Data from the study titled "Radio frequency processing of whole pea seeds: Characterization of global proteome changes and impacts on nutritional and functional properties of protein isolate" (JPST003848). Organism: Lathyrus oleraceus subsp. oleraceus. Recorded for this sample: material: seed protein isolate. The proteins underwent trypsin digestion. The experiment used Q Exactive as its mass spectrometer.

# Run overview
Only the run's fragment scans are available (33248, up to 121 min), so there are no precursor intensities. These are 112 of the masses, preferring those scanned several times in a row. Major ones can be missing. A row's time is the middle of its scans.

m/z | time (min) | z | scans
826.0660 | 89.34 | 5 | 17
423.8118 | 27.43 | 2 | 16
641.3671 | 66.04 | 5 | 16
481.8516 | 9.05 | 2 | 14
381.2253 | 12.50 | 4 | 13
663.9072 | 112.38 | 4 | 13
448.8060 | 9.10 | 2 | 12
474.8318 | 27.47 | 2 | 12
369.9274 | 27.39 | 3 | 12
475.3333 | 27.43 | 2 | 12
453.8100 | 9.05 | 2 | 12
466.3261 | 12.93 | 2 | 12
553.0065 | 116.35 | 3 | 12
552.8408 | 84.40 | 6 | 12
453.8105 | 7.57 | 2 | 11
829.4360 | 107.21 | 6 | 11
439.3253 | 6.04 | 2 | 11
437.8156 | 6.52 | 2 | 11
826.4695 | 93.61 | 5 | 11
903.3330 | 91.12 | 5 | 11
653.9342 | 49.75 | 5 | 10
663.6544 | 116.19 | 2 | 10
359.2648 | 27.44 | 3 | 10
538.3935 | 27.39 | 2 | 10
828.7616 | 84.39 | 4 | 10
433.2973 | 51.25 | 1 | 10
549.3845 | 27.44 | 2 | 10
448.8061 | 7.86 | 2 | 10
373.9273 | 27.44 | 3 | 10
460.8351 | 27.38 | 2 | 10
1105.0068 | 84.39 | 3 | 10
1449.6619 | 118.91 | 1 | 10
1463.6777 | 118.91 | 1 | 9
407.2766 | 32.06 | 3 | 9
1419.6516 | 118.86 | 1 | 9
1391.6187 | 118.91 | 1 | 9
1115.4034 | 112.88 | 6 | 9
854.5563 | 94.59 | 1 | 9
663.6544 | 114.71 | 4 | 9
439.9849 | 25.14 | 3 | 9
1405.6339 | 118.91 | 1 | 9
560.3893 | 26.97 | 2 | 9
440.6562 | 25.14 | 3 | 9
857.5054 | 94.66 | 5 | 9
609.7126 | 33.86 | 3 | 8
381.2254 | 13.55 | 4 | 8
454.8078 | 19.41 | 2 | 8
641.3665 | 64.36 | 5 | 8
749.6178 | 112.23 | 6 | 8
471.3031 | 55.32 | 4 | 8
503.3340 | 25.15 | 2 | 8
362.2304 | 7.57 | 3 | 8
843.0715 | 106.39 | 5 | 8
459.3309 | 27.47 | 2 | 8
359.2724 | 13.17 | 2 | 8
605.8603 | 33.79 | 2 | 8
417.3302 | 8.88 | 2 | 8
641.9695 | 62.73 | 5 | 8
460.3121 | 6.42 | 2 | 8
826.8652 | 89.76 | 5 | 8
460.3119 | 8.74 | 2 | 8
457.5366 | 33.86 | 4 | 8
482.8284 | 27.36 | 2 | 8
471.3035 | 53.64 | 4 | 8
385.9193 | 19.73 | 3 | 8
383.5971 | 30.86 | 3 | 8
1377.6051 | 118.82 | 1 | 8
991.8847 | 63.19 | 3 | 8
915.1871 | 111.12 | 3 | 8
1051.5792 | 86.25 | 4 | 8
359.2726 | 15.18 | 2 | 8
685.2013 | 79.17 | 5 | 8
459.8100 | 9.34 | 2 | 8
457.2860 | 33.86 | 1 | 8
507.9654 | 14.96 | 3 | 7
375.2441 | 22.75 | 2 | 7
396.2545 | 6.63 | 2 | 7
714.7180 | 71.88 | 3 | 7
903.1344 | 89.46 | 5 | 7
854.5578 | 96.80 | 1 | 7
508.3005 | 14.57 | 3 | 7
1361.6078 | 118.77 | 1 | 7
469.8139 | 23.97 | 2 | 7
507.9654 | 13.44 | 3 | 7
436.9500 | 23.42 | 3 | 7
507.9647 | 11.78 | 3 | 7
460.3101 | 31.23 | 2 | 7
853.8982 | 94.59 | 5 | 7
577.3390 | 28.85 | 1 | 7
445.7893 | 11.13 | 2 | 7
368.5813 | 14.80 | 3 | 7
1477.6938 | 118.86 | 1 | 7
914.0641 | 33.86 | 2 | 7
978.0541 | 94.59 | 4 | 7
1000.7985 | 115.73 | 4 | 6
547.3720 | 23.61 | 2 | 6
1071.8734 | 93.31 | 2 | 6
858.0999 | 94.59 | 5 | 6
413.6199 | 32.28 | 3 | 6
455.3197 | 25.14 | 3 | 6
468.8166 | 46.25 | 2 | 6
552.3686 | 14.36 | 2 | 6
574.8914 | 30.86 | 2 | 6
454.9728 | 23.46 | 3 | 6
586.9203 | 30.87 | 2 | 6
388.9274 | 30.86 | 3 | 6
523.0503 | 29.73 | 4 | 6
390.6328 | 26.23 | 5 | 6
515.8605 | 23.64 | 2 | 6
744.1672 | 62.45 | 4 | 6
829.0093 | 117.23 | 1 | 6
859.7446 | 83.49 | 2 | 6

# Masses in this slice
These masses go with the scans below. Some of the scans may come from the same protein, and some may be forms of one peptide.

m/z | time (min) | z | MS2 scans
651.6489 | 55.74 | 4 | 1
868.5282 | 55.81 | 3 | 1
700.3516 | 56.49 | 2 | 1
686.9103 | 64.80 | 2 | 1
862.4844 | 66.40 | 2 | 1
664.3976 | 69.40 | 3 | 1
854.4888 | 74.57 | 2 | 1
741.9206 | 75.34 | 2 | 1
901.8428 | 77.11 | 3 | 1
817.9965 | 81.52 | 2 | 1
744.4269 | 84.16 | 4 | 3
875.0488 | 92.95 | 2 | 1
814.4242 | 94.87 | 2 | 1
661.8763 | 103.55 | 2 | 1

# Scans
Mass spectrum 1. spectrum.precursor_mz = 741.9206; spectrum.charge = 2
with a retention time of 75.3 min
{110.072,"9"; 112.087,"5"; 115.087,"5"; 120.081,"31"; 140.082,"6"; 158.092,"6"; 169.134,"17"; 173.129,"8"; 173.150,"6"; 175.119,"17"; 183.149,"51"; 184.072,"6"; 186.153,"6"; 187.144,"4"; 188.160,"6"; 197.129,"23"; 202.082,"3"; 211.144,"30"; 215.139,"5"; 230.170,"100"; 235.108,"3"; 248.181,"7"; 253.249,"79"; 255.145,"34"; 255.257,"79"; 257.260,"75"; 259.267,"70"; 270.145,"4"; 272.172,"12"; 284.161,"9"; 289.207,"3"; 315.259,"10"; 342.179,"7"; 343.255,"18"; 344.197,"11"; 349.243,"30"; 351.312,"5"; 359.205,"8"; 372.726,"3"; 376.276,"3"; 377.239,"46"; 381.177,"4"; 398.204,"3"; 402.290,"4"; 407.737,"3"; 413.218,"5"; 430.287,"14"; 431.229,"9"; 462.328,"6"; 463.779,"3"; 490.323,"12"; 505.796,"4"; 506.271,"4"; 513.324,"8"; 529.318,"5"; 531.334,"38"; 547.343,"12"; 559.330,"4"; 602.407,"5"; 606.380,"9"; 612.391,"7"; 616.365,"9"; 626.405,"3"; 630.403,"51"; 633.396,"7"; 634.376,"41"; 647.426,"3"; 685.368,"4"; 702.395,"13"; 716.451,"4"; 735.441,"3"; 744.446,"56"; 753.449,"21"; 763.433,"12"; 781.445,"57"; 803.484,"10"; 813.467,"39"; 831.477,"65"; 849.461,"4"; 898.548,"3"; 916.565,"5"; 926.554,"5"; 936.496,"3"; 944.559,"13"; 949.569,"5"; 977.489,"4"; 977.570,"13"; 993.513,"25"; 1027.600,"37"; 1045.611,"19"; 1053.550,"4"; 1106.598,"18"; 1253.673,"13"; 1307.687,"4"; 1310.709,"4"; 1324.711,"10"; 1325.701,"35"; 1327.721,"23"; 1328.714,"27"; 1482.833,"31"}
Possible peptides: {"(+229.16)-FIGSFPVFSPR": "secure, 99%"}
From: DPP6 N-terminal domain-like protein (KIW84_052592, A0A9D4WS58)
Peak identities: 175.119 is y1, 272.172 is y2, 359.205 is y3, 506.271 is y4, 702.395 is y6, 849.461 is y7, 936.496 is y8, 993.513 is y9, 1106.598 is y10, 377.239 is b1, 490.323 is b2, 547.343 is b3, 634.376 is b4, 781.445 is b5, 977.570 is b7, 158.092 is y1-NH3, 255.145 is y2-NH3, 342.179 is y3-NH3, 685.368 is y6-NH3, 616.365 is b4-H2O, 763.433 is b5-H2O, 349.243 is a1, 462.328 is a2, 606.380 is a4, 753.449 is a5, 949.569 is a7, 1482.833 is precursor, 344.197 is int FPV, 431.229 is int SFPV, 112.087 is imm. R-NH3, 120.081 is imm. F, 230.170 is tag ion

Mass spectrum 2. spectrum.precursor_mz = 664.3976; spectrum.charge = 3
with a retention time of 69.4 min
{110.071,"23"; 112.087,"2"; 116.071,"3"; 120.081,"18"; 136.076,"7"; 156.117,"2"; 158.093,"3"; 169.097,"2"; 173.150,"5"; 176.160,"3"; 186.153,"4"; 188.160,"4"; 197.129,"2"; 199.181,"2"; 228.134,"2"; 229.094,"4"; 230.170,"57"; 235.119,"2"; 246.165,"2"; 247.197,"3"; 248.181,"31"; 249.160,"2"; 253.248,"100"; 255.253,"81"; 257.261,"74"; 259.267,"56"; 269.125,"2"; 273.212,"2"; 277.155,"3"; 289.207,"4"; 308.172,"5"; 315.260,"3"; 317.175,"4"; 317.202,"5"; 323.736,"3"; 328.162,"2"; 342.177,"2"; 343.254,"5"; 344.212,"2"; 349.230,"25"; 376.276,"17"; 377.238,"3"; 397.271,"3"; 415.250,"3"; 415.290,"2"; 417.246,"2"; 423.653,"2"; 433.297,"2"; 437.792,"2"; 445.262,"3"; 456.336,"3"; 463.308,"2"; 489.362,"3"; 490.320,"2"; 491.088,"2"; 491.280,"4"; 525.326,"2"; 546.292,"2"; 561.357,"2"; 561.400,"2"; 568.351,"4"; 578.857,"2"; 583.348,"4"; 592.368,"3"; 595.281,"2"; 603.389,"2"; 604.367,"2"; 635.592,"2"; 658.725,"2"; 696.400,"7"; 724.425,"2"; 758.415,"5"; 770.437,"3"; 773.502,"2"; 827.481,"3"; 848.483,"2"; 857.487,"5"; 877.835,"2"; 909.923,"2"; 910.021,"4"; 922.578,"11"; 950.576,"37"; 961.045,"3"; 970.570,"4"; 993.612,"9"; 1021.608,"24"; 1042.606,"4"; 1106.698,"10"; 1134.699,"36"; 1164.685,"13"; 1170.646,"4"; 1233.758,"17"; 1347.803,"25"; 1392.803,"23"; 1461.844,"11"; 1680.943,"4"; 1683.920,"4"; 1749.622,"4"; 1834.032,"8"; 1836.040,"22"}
Possible peptides: {"(+229.16)-SK(+229.16)FEALVNNLIER": "secure, 99%"}
From: Heat shock 70 kDa protein, mitochondrial (HSP1, P37900)
Peak identities: 417.246 is y3, 758.415 is y6, 857.487 is y7, 970.570 is y8, 1170.646 is y10, 317.202 is b1, 950.576 is b4, 1021.608 is b5, 1134.699 is b6, 1233.758 is b7, 1347.803 is b8, 1461.844 is b9, 158.093 is y1-NH3, 289.207 is a1, 922.578 is a4, 993.612 is a5, 1106.698 is a6, 658.725 is precursor-NH3+++, 328.162 is int VNN, 342.177 is int NNL, 112.087 is imm. R-NH3, 120.081 is imm. F, 230.170 is tag ion

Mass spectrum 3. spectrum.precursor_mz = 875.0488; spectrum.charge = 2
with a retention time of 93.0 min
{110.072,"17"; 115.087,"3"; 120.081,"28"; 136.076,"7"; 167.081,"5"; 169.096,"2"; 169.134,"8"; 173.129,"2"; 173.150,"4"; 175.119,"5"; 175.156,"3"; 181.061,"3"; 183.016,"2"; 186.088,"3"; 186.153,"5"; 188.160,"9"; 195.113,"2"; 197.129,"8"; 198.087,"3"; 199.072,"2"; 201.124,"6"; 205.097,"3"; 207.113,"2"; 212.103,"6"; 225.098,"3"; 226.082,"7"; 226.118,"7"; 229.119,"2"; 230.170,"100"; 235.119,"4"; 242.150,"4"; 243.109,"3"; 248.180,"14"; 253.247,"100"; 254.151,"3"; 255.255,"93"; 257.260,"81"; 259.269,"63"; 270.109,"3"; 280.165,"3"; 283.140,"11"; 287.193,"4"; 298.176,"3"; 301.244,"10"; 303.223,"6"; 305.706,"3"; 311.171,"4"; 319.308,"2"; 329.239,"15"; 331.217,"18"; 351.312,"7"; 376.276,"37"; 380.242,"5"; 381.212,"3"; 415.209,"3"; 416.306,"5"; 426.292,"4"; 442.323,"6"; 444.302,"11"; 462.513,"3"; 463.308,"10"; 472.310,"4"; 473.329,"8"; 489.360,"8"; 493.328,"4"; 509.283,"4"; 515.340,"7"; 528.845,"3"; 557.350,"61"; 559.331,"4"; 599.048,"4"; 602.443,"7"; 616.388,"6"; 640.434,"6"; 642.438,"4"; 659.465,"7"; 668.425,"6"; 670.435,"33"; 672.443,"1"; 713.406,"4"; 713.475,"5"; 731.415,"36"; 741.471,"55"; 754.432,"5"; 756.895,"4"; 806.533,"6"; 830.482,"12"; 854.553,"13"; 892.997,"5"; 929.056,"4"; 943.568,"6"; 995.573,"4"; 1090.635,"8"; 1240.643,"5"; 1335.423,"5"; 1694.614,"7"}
Possible peptides: {"(+229.16)-TLATDVLFGLLK(+229.16)": "secure, 99%"}
From: RNA helicase (KIW84_064376, A0A9D4WA30)
Peak identities: 376.276 is y1, 489.360 is y2, 602.443 is y3, 659.465 is y4, 806.533 is y5, 331.217 is b1, 444.302 is b2, 515.340 is b3, 616.388 is b4, 731.415 is b5, 830.482 is b6, 943.568 is b7, 1090.635 is b8, 642.438 is y4-NH3, 426.292 is b2-H2O, 713.406 is b5-H2O, 303.223 is a1, 416.306 is a2, 120.081 is imm. F, 230.170 is tag ion

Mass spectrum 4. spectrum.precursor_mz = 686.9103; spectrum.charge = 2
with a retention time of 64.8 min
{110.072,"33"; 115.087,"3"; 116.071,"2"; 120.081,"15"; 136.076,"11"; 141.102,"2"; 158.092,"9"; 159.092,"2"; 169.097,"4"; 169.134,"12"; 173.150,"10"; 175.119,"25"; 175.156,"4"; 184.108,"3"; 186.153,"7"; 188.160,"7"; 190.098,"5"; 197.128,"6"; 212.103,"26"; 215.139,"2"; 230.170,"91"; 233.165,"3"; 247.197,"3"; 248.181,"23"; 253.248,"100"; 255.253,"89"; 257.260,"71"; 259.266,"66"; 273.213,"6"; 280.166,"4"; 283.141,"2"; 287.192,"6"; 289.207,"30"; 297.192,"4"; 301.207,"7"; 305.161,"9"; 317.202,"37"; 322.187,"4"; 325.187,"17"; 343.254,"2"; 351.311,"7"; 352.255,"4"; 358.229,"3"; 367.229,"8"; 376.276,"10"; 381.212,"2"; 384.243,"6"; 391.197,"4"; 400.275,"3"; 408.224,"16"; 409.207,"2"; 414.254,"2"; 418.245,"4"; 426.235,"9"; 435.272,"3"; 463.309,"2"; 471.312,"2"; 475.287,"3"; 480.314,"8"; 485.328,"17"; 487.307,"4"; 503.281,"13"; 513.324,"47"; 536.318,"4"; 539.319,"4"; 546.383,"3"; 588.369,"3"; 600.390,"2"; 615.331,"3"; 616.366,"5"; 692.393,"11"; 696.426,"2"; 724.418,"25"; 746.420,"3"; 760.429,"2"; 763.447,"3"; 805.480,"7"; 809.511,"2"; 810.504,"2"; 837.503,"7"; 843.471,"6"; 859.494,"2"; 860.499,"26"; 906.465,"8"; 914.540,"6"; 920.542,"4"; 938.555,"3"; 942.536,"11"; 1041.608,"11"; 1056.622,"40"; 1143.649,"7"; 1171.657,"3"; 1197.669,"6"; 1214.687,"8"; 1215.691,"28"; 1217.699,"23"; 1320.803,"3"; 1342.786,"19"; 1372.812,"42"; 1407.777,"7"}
Possible peptides: {"(+229.16)-SPVPNLTLFR": "secure, 99%"}
From: DPP6 N-terminal domain-like protein (KIW84_052592, A0A9D4WS58)
Peak identities: 175.119 is y1, 322.187 is y2, 435.272 is y3, 536.318 is y4, 763.447 is y6, 860.499 is y7, 1056.622 is y9, 317.202 is b1, 414.254 is b2, 513.324 is b3, 724.418 is b5, 837.503 is b6, 938.555 is b7, 158.092 is y1-NH3, 305.161 is y2-NH3, 418.245 is y3-NH3, 746.420 is y6-NH3, 843.471 is y7-NH3, 942.536 is y8-NH3, 920.542 is b7-H2O, 289.207 is a1, 485.328 is a3, 696.426 is a5, 809.511 is a6, 1372.812 is precursor, 325.187 is int PNL, 408.224 is int PVPN, 426.235 is int PNLT, 539.319 is int PNLTL, 120.081 is imm. F, 230.170 is tag ion

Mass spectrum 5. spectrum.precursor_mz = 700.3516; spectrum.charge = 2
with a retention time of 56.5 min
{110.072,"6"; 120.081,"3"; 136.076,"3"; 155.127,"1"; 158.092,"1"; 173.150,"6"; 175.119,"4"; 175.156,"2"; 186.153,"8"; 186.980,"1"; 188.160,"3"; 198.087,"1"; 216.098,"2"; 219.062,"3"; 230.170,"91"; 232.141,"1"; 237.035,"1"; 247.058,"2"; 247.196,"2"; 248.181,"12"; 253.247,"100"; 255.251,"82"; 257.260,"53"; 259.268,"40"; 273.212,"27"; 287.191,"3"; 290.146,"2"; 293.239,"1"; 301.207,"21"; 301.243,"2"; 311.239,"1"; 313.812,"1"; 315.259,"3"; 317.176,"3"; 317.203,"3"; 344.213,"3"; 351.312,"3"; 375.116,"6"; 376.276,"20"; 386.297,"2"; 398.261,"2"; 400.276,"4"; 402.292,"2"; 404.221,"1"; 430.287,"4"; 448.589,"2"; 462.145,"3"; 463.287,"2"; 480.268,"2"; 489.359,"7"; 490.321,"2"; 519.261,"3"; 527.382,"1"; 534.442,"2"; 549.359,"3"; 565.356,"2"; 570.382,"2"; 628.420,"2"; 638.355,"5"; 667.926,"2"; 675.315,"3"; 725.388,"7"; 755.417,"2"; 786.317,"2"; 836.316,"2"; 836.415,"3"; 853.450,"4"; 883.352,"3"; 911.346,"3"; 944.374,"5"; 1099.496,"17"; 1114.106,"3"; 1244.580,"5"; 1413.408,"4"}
Possible peptides: {"[+229.1629]-APC[+45.9877]QSC[+45.9877]LK[+229.1629]": "probable, 90%"}
From: a variant or close relative of Heat shock 70 kDa protein, mitochondrial (HSP1, P37900)
Peak identities: 376.276 is y1, 489.359 is y2, 638.355 is y3, 725.388 is y4, 853.450 is y5, 1099.496 is y7, 301.207 is b1, 398.261 is b2, 675.315 is b4, 911.346 is b6, 836.415 is y5-NH3, 273.212 is a1, 519.261 is a3, 883.352 is a6, 230.170 is tag ion

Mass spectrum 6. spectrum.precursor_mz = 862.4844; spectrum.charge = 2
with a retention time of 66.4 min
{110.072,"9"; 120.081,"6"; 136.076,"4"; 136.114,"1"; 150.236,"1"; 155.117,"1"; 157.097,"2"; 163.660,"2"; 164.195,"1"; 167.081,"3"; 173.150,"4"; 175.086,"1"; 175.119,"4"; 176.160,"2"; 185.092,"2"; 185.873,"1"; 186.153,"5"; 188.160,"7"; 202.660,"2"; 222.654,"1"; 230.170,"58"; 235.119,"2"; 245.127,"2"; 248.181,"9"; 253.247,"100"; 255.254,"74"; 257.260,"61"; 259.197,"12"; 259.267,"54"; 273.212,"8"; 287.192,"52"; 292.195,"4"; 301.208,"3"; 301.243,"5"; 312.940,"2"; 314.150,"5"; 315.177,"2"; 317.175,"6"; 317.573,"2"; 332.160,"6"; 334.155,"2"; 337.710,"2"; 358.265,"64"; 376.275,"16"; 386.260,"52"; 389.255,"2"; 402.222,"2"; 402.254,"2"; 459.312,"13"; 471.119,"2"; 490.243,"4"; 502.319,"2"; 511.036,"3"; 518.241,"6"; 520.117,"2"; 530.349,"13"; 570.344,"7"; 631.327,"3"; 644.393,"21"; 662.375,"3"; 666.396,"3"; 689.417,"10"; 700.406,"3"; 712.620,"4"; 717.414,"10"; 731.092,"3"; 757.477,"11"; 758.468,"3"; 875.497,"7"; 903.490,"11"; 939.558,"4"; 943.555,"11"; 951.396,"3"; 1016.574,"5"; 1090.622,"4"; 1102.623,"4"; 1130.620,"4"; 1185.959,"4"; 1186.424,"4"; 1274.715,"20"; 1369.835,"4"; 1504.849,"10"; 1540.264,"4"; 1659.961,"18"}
Possible peptides: {"(+229.16)-GVPSFWLNAM(+15.99)K(+229.16)": "secure, 99%"}
From: Nucleosome assembly protein 1 (KIW84_013873, A0A9D5GYE0)
Peak identities: 376.275 is y1, 287.192 is b1, 386.260 is b2, 570.344 is b4, 717.414 is b5, 903.490 is b6, 1016.574 is b7, 1130.620 is b8, 459.312 is y2-CH4SO, 530.349 is y3-CH4SO, 644.393 is y4-CH4SO, 757.477 is y5-CH4SO, 943.555 is y6-CH4SO, 1090.622 is y7-CH4SO, 1274.715 is y9-CH4SO, 259.197 is a1, 358.265 is a2, 689.417 is a5, 875.497 is a6, 1102.623 is a8, 314.150 is int PSF-H2O, 332.160 is int PSF, 518.241 is int PSFW, 631.327 is int PSFWL, 120.081 is imm. F, 230.170 is tag ion

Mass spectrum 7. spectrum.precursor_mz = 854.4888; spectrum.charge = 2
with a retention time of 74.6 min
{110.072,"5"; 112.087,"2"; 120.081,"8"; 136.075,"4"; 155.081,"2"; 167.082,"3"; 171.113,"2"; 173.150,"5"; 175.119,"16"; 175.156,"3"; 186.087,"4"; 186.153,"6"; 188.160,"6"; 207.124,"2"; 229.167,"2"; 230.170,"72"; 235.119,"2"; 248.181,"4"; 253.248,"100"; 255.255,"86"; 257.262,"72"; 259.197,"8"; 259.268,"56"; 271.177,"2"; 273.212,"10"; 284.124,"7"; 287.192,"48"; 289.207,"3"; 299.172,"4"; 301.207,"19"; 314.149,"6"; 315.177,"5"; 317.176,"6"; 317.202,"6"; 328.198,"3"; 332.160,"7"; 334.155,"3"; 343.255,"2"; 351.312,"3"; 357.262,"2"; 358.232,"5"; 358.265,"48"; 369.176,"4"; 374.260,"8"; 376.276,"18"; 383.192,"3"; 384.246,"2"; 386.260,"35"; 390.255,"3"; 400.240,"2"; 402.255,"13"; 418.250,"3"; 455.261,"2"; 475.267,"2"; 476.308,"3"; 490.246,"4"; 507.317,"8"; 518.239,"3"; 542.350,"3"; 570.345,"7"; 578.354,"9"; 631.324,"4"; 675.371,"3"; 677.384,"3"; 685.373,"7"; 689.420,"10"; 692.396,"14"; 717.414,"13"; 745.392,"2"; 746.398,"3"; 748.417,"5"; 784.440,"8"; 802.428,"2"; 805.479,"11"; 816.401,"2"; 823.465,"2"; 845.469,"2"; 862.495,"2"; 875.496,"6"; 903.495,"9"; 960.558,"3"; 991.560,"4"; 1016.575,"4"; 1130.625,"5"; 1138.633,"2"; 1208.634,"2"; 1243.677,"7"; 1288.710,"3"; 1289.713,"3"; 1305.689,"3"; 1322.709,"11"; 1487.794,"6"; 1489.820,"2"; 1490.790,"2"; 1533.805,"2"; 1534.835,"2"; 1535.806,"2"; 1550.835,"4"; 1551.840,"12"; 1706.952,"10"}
Relative to scan 6, this peptide measures about 15.99 Da lighter. The peaks in common include that scan's b1, b2, b4, b5, b6, b7, b8 and y1.
Possible peptides: {"(+229.16)-GVPSFWLNAMK(+229.16)": "secure, 99%"}
From: Nucleosome assembly protein 1 (KIW84_013873, A0A9D5GYE0)
Peak identities: 376.276 is y1, 507.317 is y2, 578.354 is y3, 692.396 is y4, 805.479 is y5, 991.560 is y6, 1138.633 is y7, 1322.709 is y9, 287.192 is b1, 386.260 is b2, 570.345 is b4, 717.414 is b5, 903.495 is b6, 1016.575 is b7, 1130.625 is b8, 675.371 is y4-NH3, 1208.634 is y8-NH3, 1305.689 is y9-NH3, 259.197 is a1, 358.265 is a2, 542.350 is a4, 689.420 is a5, 875.496 is a6, 299.172 is int LNA, 314.149 is int PSF-H2O, 332.160 is int PSF, 518.239 is int PSFW, 631.324 is int PSFWL, 120.081 is imm. F, 230.170 is tag ion

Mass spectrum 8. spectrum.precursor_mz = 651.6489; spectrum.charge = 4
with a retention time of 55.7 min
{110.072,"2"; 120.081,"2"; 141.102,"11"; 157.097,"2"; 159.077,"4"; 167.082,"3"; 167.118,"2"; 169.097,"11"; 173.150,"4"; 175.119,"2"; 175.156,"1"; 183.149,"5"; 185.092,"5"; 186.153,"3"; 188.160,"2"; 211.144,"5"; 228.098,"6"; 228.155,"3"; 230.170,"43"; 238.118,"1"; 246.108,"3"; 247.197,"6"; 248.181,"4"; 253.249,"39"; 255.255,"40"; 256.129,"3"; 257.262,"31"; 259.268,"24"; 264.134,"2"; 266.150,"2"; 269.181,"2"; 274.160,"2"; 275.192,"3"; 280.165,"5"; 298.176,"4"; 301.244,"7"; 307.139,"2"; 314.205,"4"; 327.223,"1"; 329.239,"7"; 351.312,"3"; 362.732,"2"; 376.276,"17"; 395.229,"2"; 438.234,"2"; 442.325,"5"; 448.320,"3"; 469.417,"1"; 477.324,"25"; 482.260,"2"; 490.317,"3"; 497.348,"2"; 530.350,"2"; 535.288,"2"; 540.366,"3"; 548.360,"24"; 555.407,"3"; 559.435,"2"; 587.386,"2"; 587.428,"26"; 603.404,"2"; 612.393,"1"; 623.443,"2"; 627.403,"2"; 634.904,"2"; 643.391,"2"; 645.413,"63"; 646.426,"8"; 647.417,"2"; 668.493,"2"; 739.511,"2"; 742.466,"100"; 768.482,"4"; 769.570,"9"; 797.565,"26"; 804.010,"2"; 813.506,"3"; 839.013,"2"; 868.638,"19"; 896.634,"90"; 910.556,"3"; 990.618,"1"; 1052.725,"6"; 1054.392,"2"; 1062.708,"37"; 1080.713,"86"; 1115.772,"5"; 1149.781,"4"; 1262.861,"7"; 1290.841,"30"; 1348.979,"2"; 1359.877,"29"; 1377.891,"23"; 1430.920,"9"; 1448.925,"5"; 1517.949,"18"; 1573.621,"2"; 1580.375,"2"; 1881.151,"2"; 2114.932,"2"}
Possible peptides: {"(+229.16)-K(+229.16)PLVPSPLSASASPAPPATK(+229.16)": "secure, 99%"}
From: Dynein light chain (KIW84_040952, A0A9D5AKS2)
Peak identities: 376.276 is y1, 477.324 is y2, 548.360 is y3, 645.413 is y4, 742.466 is y5, 813.506 is y6, 910.556 is y7, 587.428 is b1, 797.565 is b3, 896.634 is b4, 497.348 is b5++, 1080.713 is b6, 1377.891 is b9, 1448.925 is b10, 768.482 is b11++, 530.350 is y3-H2O, 627.403 is y4-H2O, 314.205 is y4-H2O++, 362.732 is y5-H2O++, 1062.708 is b6-H2O, 1359.877 is b9-H2O, 1430.920 is b10-H2O, 1517.949 is b11-H2O, 559.435 is a1, 769.570 is a3, 868.638 is a4, 1052.725 is a6, 141.102 is int PA-CO, 157.097 is int PS-CO, 159.077 is int SA, 167.082 is int PS-H2O, 169.097 is int PA, 183.149 is int PL-CO, 185.092 is int PS, 211.144 is int PL, 228.098 is int SAS-H2O, 238.118 is int ASP-H2O, 246.108 is int SAS, 256.129 is int ASP, 266.150 is int PAP, 280.165 is int SPL-H2O, 298.176 is int SPL, 395.229 is int PSPL, 482.260 is int PSPLS, 535.288 is int PAPPAT, 230.170 is tag ion

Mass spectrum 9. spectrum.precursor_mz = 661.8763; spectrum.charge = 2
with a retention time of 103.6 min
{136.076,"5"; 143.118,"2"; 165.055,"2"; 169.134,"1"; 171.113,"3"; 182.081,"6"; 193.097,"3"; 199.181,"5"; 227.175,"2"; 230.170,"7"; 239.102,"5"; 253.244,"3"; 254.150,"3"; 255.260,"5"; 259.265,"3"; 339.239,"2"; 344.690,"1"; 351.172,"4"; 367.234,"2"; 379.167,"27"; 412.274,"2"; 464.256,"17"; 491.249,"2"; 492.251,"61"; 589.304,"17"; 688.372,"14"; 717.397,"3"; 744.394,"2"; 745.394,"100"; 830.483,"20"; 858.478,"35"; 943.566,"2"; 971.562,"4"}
Possible peptides: {"[+229.1629]-C[+45.9877]IPVGLLIGY": "probable, 90%"}
From: Albumin-1 E (P62930)
Peak identities: 182.081 is y1, 239.102 is y2, 379.167 is b1, 492.251 is b2, 589.304 is b3, 688.372 is b4, 745.394 is b5, 858.478 is b6, 971.562 is b7, 351.172 is a1, 464.256 is a2, 717.397 is a5, 830.483 is a6, 943.566 is a7, 143.118 is int GL-CO, 171.113 is int GL, 199.181 is int LL-CO, 227.175 is int LL, 254.150 is int PVG, 367.234 is int IPVG, 136.076 is imm. Y, 230.170 is tag ion

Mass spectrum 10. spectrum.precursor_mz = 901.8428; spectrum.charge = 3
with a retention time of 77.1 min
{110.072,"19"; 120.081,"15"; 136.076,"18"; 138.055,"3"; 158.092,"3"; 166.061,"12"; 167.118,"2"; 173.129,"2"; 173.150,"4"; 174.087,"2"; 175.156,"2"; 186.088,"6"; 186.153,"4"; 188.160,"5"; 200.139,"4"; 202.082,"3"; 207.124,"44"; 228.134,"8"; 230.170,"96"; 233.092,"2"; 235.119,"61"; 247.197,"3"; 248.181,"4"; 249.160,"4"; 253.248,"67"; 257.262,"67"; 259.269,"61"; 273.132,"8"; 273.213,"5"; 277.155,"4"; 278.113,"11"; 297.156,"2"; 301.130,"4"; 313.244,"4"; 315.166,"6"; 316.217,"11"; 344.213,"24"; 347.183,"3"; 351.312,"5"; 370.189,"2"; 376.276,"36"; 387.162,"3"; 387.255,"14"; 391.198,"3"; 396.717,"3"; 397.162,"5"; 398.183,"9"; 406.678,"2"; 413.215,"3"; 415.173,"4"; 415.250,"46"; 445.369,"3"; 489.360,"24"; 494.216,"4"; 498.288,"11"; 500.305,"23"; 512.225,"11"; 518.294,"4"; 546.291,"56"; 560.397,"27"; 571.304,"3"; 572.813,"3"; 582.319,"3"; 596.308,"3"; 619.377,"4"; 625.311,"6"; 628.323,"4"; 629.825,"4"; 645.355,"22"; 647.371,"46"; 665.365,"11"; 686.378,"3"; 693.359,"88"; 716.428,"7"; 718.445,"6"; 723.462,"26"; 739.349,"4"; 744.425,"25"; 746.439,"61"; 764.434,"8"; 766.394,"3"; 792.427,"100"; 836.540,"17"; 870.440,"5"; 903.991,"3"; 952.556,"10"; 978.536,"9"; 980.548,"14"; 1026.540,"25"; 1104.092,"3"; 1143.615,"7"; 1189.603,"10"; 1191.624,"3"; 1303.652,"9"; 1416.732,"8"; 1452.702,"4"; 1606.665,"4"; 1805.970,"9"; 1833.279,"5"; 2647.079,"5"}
Possible peptides: {"(+229.16)-NAMVVPHYNLNANSIIYALK(+229.16)": "favoured, 75%"}
Peak identities: 376.276 is y1, 489.360 is y2, 560.397 is y3, 723.462 is y4, 836.540 is y5, 980.548 is y15++, 344.213 is b1, 415.250 is b2, 546.291 is b3, 645.355 is b4, 744.425 is b5, 978.536 is b7, 571.304 is b8++, 628.323 is b9++, 716.428 is y11-NH3++, 316.217 is a1, 387.255 is a2, 518.294 is a3, 297.156 is int NSI-H2O, 315.166 is int NSI, 387.162 is int NANS, 391.198 is int YNL, 398.183 is int PHY, 413.215 is int NLNA, 415.173 is int HYN, 512.225 is int PHYN, 625.311 is int PHYNL, 739.349 is int PHYNLN, 110.072 is imm. H, 136.076 is imm. Y, 230.170 is tag ion

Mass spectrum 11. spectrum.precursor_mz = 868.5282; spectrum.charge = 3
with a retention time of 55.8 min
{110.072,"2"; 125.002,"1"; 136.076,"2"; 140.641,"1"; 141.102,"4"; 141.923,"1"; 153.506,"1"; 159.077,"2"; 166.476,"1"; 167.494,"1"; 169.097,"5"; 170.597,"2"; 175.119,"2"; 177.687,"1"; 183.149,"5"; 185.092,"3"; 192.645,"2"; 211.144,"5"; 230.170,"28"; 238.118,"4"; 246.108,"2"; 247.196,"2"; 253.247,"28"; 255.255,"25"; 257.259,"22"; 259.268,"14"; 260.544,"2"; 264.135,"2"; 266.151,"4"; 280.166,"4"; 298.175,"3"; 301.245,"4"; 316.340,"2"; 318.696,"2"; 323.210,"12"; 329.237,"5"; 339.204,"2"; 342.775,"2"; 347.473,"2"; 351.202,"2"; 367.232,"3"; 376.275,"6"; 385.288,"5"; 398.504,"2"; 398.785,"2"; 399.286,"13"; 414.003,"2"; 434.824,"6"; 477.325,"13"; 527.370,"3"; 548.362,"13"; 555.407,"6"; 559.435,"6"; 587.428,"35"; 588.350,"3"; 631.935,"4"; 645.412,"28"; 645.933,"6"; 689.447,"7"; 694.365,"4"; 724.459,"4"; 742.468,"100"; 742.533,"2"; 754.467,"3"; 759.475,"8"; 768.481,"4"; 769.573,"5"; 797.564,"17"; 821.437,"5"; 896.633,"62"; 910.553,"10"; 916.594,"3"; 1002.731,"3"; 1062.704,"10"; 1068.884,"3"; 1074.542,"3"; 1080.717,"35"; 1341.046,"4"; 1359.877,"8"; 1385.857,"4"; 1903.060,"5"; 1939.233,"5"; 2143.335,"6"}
The same neutral mass as scan 8, at another charge and at about the same time. The peaks in common include scan 8's b6, b11++, y1, y2, y3, y4, y5 and y7.
Possible peptides: {"(+229.16)-K(+229.16)PLVPSPLSASASPAPPATK(+229.16)": "secure, 99%"}
From: Dynein light chain (KIW84_040952, A0A9D5AKS2)
Peak identities: 376.275 is y1, 477.325 is y2, 548.362 is y3, 645.412 is y4, 323.210 is y4++, 742.468 is y5, 910.553 is y7, 587.428 is b1, 797.564 is b3, 399.286 is b3++, 896.633 is b4, 1080.717 is b6, 645.933 is b8++, 689.447 is b9++, 768.481 is b11++, 724.459 is y5-H2O, 1903.060 is y18-NH3, 1062.704 is b6-H2O, 1359.877 is b9-H2O, 759.475 is b11-H2O++, 559.435 is a1, 769.573 is a3, 141.102 is int PA-CO, 159.077 is int SA, 169.097 is int PA, 183.149 is int PL-CO, 185.092 is int PS, 211.144 is int PL, 246.108 is int SAS, 266.151 is int PAP, 280.166 is int SPL-H2O, 298.175 is int SPL, 230.170 is tag ion

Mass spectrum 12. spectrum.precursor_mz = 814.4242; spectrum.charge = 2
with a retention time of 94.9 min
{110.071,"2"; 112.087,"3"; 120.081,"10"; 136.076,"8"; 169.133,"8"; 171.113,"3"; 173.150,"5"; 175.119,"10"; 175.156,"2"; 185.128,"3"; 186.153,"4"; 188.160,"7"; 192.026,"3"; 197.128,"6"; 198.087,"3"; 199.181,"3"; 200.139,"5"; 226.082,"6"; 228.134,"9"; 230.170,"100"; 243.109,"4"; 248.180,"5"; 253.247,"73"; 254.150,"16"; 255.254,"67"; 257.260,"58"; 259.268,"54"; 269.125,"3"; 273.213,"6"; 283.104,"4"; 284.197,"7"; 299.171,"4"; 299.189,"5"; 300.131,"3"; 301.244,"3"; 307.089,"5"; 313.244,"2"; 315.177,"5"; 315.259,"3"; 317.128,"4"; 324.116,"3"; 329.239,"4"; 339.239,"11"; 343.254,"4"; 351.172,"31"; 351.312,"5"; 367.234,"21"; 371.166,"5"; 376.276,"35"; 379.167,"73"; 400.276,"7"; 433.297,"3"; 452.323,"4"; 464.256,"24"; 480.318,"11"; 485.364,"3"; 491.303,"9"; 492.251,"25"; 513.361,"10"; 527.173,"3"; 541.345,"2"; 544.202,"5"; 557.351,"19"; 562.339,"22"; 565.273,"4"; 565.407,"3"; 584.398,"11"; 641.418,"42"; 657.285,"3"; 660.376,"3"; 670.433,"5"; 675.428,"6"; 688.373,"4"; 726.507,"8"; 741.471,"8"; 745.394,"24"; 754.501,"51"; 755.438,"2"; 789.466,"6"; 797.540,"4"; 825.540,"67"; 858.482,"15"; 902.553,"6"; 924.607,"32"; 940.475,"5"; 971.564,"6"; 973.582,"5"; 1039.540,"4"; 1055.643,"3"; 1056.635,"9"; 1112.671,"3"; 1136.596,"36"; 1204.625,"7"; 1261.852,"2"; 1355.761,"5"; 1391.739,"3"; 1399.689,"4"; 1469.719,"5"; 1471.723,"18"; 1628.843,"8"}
Against scan 9, the neutral mass is about 305.10 Da heavier. Recurring here: that scan's b1, b2, b4, b5, b6 and b7. Shifted by that mass: that scan's y2 to 544.202 (y4 here).
Possible peptides: {"[+229.1629]-C[+45.9877]IPVGLLIGYC[+45.9877]R": "probable, 90%"}
From: Albumin-1 E (P62930)
Peak identities: 175.119 is y1, 324.116 is y2, 544.202 is y4, 657.285 is y5, 940.475 is y8, 1039.540 is y9, 1136.596 is y10, 379.167 is b1, 492.251 is b2, 688.373 is b4, 745.394 is b5, 858.482 is b6, 971.564 is b7, 307.089 is y2-NH3, 527.173 is y4-NH3, 351.172 is a1, 464.256 is a2, 660.376 is a4, 254.150 is int PVG, 284.197 is int GLL, 367.234 is int IPVG, 480.318 is int PVGLL, 112.087 is imm. R-NH3, 136.076 is imm. Y, 230.170 is tag ion
Likely co-fragmented peptide: (+229.16)-IGLAGLAVMGQNLALNIADK(+229.16) (3+), giving 376.276 is y1, 400.276 is b2, 491.303 is y2, 513.361 is b3, 562.339 is y3, 584.398 is b4, 641.418 is b5, 675.428 is y4, 754.501 is b6, 789.466 is y5, 825.540 is b7, 902.553 is y6, 924.607 is b8, 973.582 is y7, 1055.643 is b9, 1112.671 is b10

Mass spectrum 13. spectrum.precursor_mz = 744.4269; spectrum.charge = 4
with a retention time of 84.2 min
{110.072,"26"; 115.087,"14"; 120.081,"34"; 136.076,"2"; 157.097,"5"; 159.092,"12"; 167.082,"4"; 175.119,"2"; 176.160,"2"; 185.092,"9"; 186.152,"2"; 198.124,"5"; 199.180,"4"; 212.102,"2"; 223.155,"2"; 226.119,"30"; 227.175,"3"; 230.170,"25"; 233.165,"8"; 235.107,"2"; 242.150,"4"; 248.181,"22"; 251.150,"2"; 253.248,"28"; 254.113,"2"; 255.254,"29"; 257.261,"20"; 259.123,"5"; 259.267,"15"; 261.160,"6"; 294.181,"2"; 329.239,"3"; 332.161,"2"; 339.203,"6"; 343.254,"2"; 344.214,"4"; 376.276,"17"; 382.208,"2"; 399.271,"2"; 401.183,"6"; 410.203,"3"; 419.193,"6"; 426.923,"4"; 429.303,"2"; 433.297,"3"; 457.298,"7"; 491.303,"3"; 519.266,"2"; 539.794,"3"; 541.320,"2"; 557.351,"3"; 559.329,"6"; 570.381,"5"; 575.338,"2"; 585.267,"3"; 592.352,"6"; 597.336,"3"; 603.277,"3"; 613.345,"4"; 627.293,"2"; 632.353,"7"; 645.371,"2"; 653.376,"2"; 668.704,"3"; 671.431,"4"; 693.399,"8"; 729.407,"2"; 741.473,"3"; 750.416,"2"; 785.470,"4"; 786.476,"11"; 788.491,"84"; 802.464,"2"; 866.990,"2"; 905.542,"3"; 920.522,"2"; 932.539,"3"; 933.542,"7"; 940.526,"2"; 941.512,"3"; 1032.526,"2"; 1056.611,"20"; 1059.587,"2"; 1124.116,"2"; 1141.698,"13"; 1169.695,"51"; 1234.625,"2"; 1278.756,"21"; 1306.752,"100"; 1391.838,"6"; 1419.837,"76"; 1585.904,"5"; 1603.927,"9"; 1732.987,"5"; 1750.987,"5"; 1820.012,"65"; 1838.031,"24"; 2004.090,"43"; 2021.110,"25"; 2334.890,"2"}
Possible peptides: no peptide assigned

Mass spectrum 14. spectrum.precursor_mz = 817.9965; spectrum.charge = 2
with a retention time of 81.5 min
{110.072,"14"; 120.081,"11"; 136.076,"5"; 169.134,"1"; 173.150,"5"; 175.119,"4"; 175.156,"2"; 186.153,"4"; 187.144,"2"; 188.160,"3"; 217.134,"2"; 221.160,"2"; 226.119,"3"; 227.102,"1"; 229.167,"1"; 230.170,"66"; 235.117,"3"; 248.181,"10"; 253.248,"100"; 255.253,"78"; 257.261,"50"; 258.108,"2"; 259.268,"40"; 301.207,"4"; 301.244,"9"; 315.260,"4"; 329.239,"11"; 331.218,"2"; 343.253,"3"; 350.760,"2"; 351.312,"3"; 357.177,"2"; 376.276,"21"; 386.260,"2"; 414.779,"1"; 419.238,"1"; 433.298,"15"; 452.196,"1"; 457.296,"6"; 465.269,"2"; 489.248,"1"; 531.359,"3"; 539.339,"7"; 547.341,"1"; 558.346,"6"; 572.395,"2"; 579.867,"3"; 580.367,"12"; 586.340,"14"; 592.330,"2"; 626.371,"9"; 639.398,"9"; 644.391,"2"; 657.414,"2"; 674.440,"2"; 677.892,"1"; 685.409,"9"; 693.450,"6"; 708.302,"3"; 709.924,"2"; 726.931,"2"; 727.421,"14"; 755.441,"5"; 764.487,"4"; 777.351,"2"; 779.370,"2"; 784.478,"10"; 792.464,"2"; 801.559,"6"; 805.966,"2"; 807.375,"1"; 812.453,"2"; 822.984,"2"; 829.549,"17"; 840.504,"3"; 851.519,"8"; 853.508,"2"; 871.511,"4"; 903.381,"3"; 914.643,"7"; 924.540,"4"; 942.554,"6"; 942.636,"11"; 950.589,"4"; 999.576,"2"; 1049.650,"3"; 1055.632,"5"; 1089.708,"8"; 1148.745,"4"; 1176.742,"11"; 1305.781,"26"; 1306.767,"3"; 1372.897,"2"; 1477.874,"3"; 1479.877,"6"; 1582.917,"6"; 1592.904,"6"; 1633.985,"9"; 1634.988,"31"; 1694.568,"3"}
Possible peptides: {"(+229.16)-VQEVVSAIFGK(+229.16)": "secure, 99%"}
From: a variant or close relative of Heat shock 70 kDa protein, mitochondrial (HSP1, P37900)
Peak identities: 376.276 is y1, 433.298 is y2, 580.367 is y3, 693.450 is y4, 764.487 is y5, 851.519 is y6, 950.589 is y7, 1049.650 is y8, 1306.767 is y10, 329.239 is b1, 457.296 is b2, 586.340 is b3, 685.409 is b4, 784.478 is b5, 871.511 is b6, 942.554 is b7, 1055.632 is b8, 924.540 is b7-H2O, 301.244 is a1, 558.346 is a3, 657.414 is a4, 1634.988 is precursor, 357.177 is int QEV, 120.081 is imm. F, 230.170 is tag ion
Likely co-fragmented peptide: (+229.16)-LK(+229.16)EIFSEFGTITSYK(+229.16) (3+), giving 539.339 is y2, 626.371 is y3, 727.421 is y4, 840.504 is y5, 942.636 is b4, 1089.708 is b5, 1176.742 is b6, 1305.781 is b7

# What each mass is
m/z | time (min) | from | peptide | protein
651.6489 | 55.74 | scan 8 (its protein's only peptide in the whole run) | (+229.16)-K(+229.16)PLVPSPLSASASPAPPATK(+229.16) | Dynein light chain (A0A9D5AKS2) (rests on one peptide)
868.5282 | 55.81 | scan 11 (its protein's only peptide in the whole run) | (+229.16)-K(+229.16)PLVPSPLSASASPAPPATK(+229.16) | Dynein light chain (A0A9D5AKS2) (rests on one peptide)
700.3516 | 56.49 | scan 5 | [+229.1629]-APC[+45.9877]QSC[+45.9877]LK[+229.1629] | a variant or close relative of HSP1
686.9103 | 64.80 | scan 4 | (+229.16)-SPVPNLTLFR | DPP6 N-terminal domain-like protein (A0A9D4WS58)
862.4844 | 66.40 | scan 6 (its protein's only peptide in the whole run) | (+229.16)-GVPSFWLNAM(+15.99)K(+229.16) | Nucleosome assembly protein 1 (A0A9D5GYE0) (rests on one peptide)
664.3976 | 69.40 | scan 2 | (+229.16)-SK(+229.16)FEALVNNLIER | HSP1
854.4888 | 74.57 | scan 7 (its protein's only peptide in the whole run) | (+229.16)-GVPSFWLNAMK(+229.16) | Nucleosome assembly protein 1 (A0A9D5GYE0) (rests on one peptide)
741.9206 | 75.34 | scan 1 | (+229.16)-FIGSFPVFSPR | DPP6 N-terminal domain-like protein (A0A9D4WS58)
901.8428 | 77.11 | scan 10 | (+229.16)-NAMVVPHYNLNANSIIYALK(+229.16) (uncertain) | -
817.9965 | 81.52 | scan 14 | (+229.16)-VQEVVSAIFGK(+229.16) | a variant or close relative of HSP1
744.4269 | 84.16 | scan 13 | no label | -
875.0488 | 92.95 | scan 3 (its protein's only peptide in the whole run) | (+229.16)-TLATDVLFGLLK(+229.16) | RNA helicase (A0A9D4WA30) (rests on one peptide)
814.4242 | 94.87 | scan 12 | [+229.1629]-C[+45.9877]IPVGLLIGYC[+45.9877]R | Albumin-1 E (P62930)
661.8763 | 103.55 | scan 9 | [+229.1629]-C[+45.9877]IPVGLLIGY | Albumin-1 E (P62930)

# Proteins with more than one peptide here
- Scans 1 and 4: 2 peptides of DPP6 N-terminal domain-like protein (KIW84_052592, A0A9D4WS58). These scans cover residues 395-415 of its 697 residues.
- Scans 2, 5 and 14: 3 peptides of Heat shock 70 kDa protein, mitochondrial (HSP1, P37900) or of its close relatives.
- Scans 9 and 12: 2 peptides of Albumin-1 E (P62930). These scans cover residues 48-59 of its 130 residues.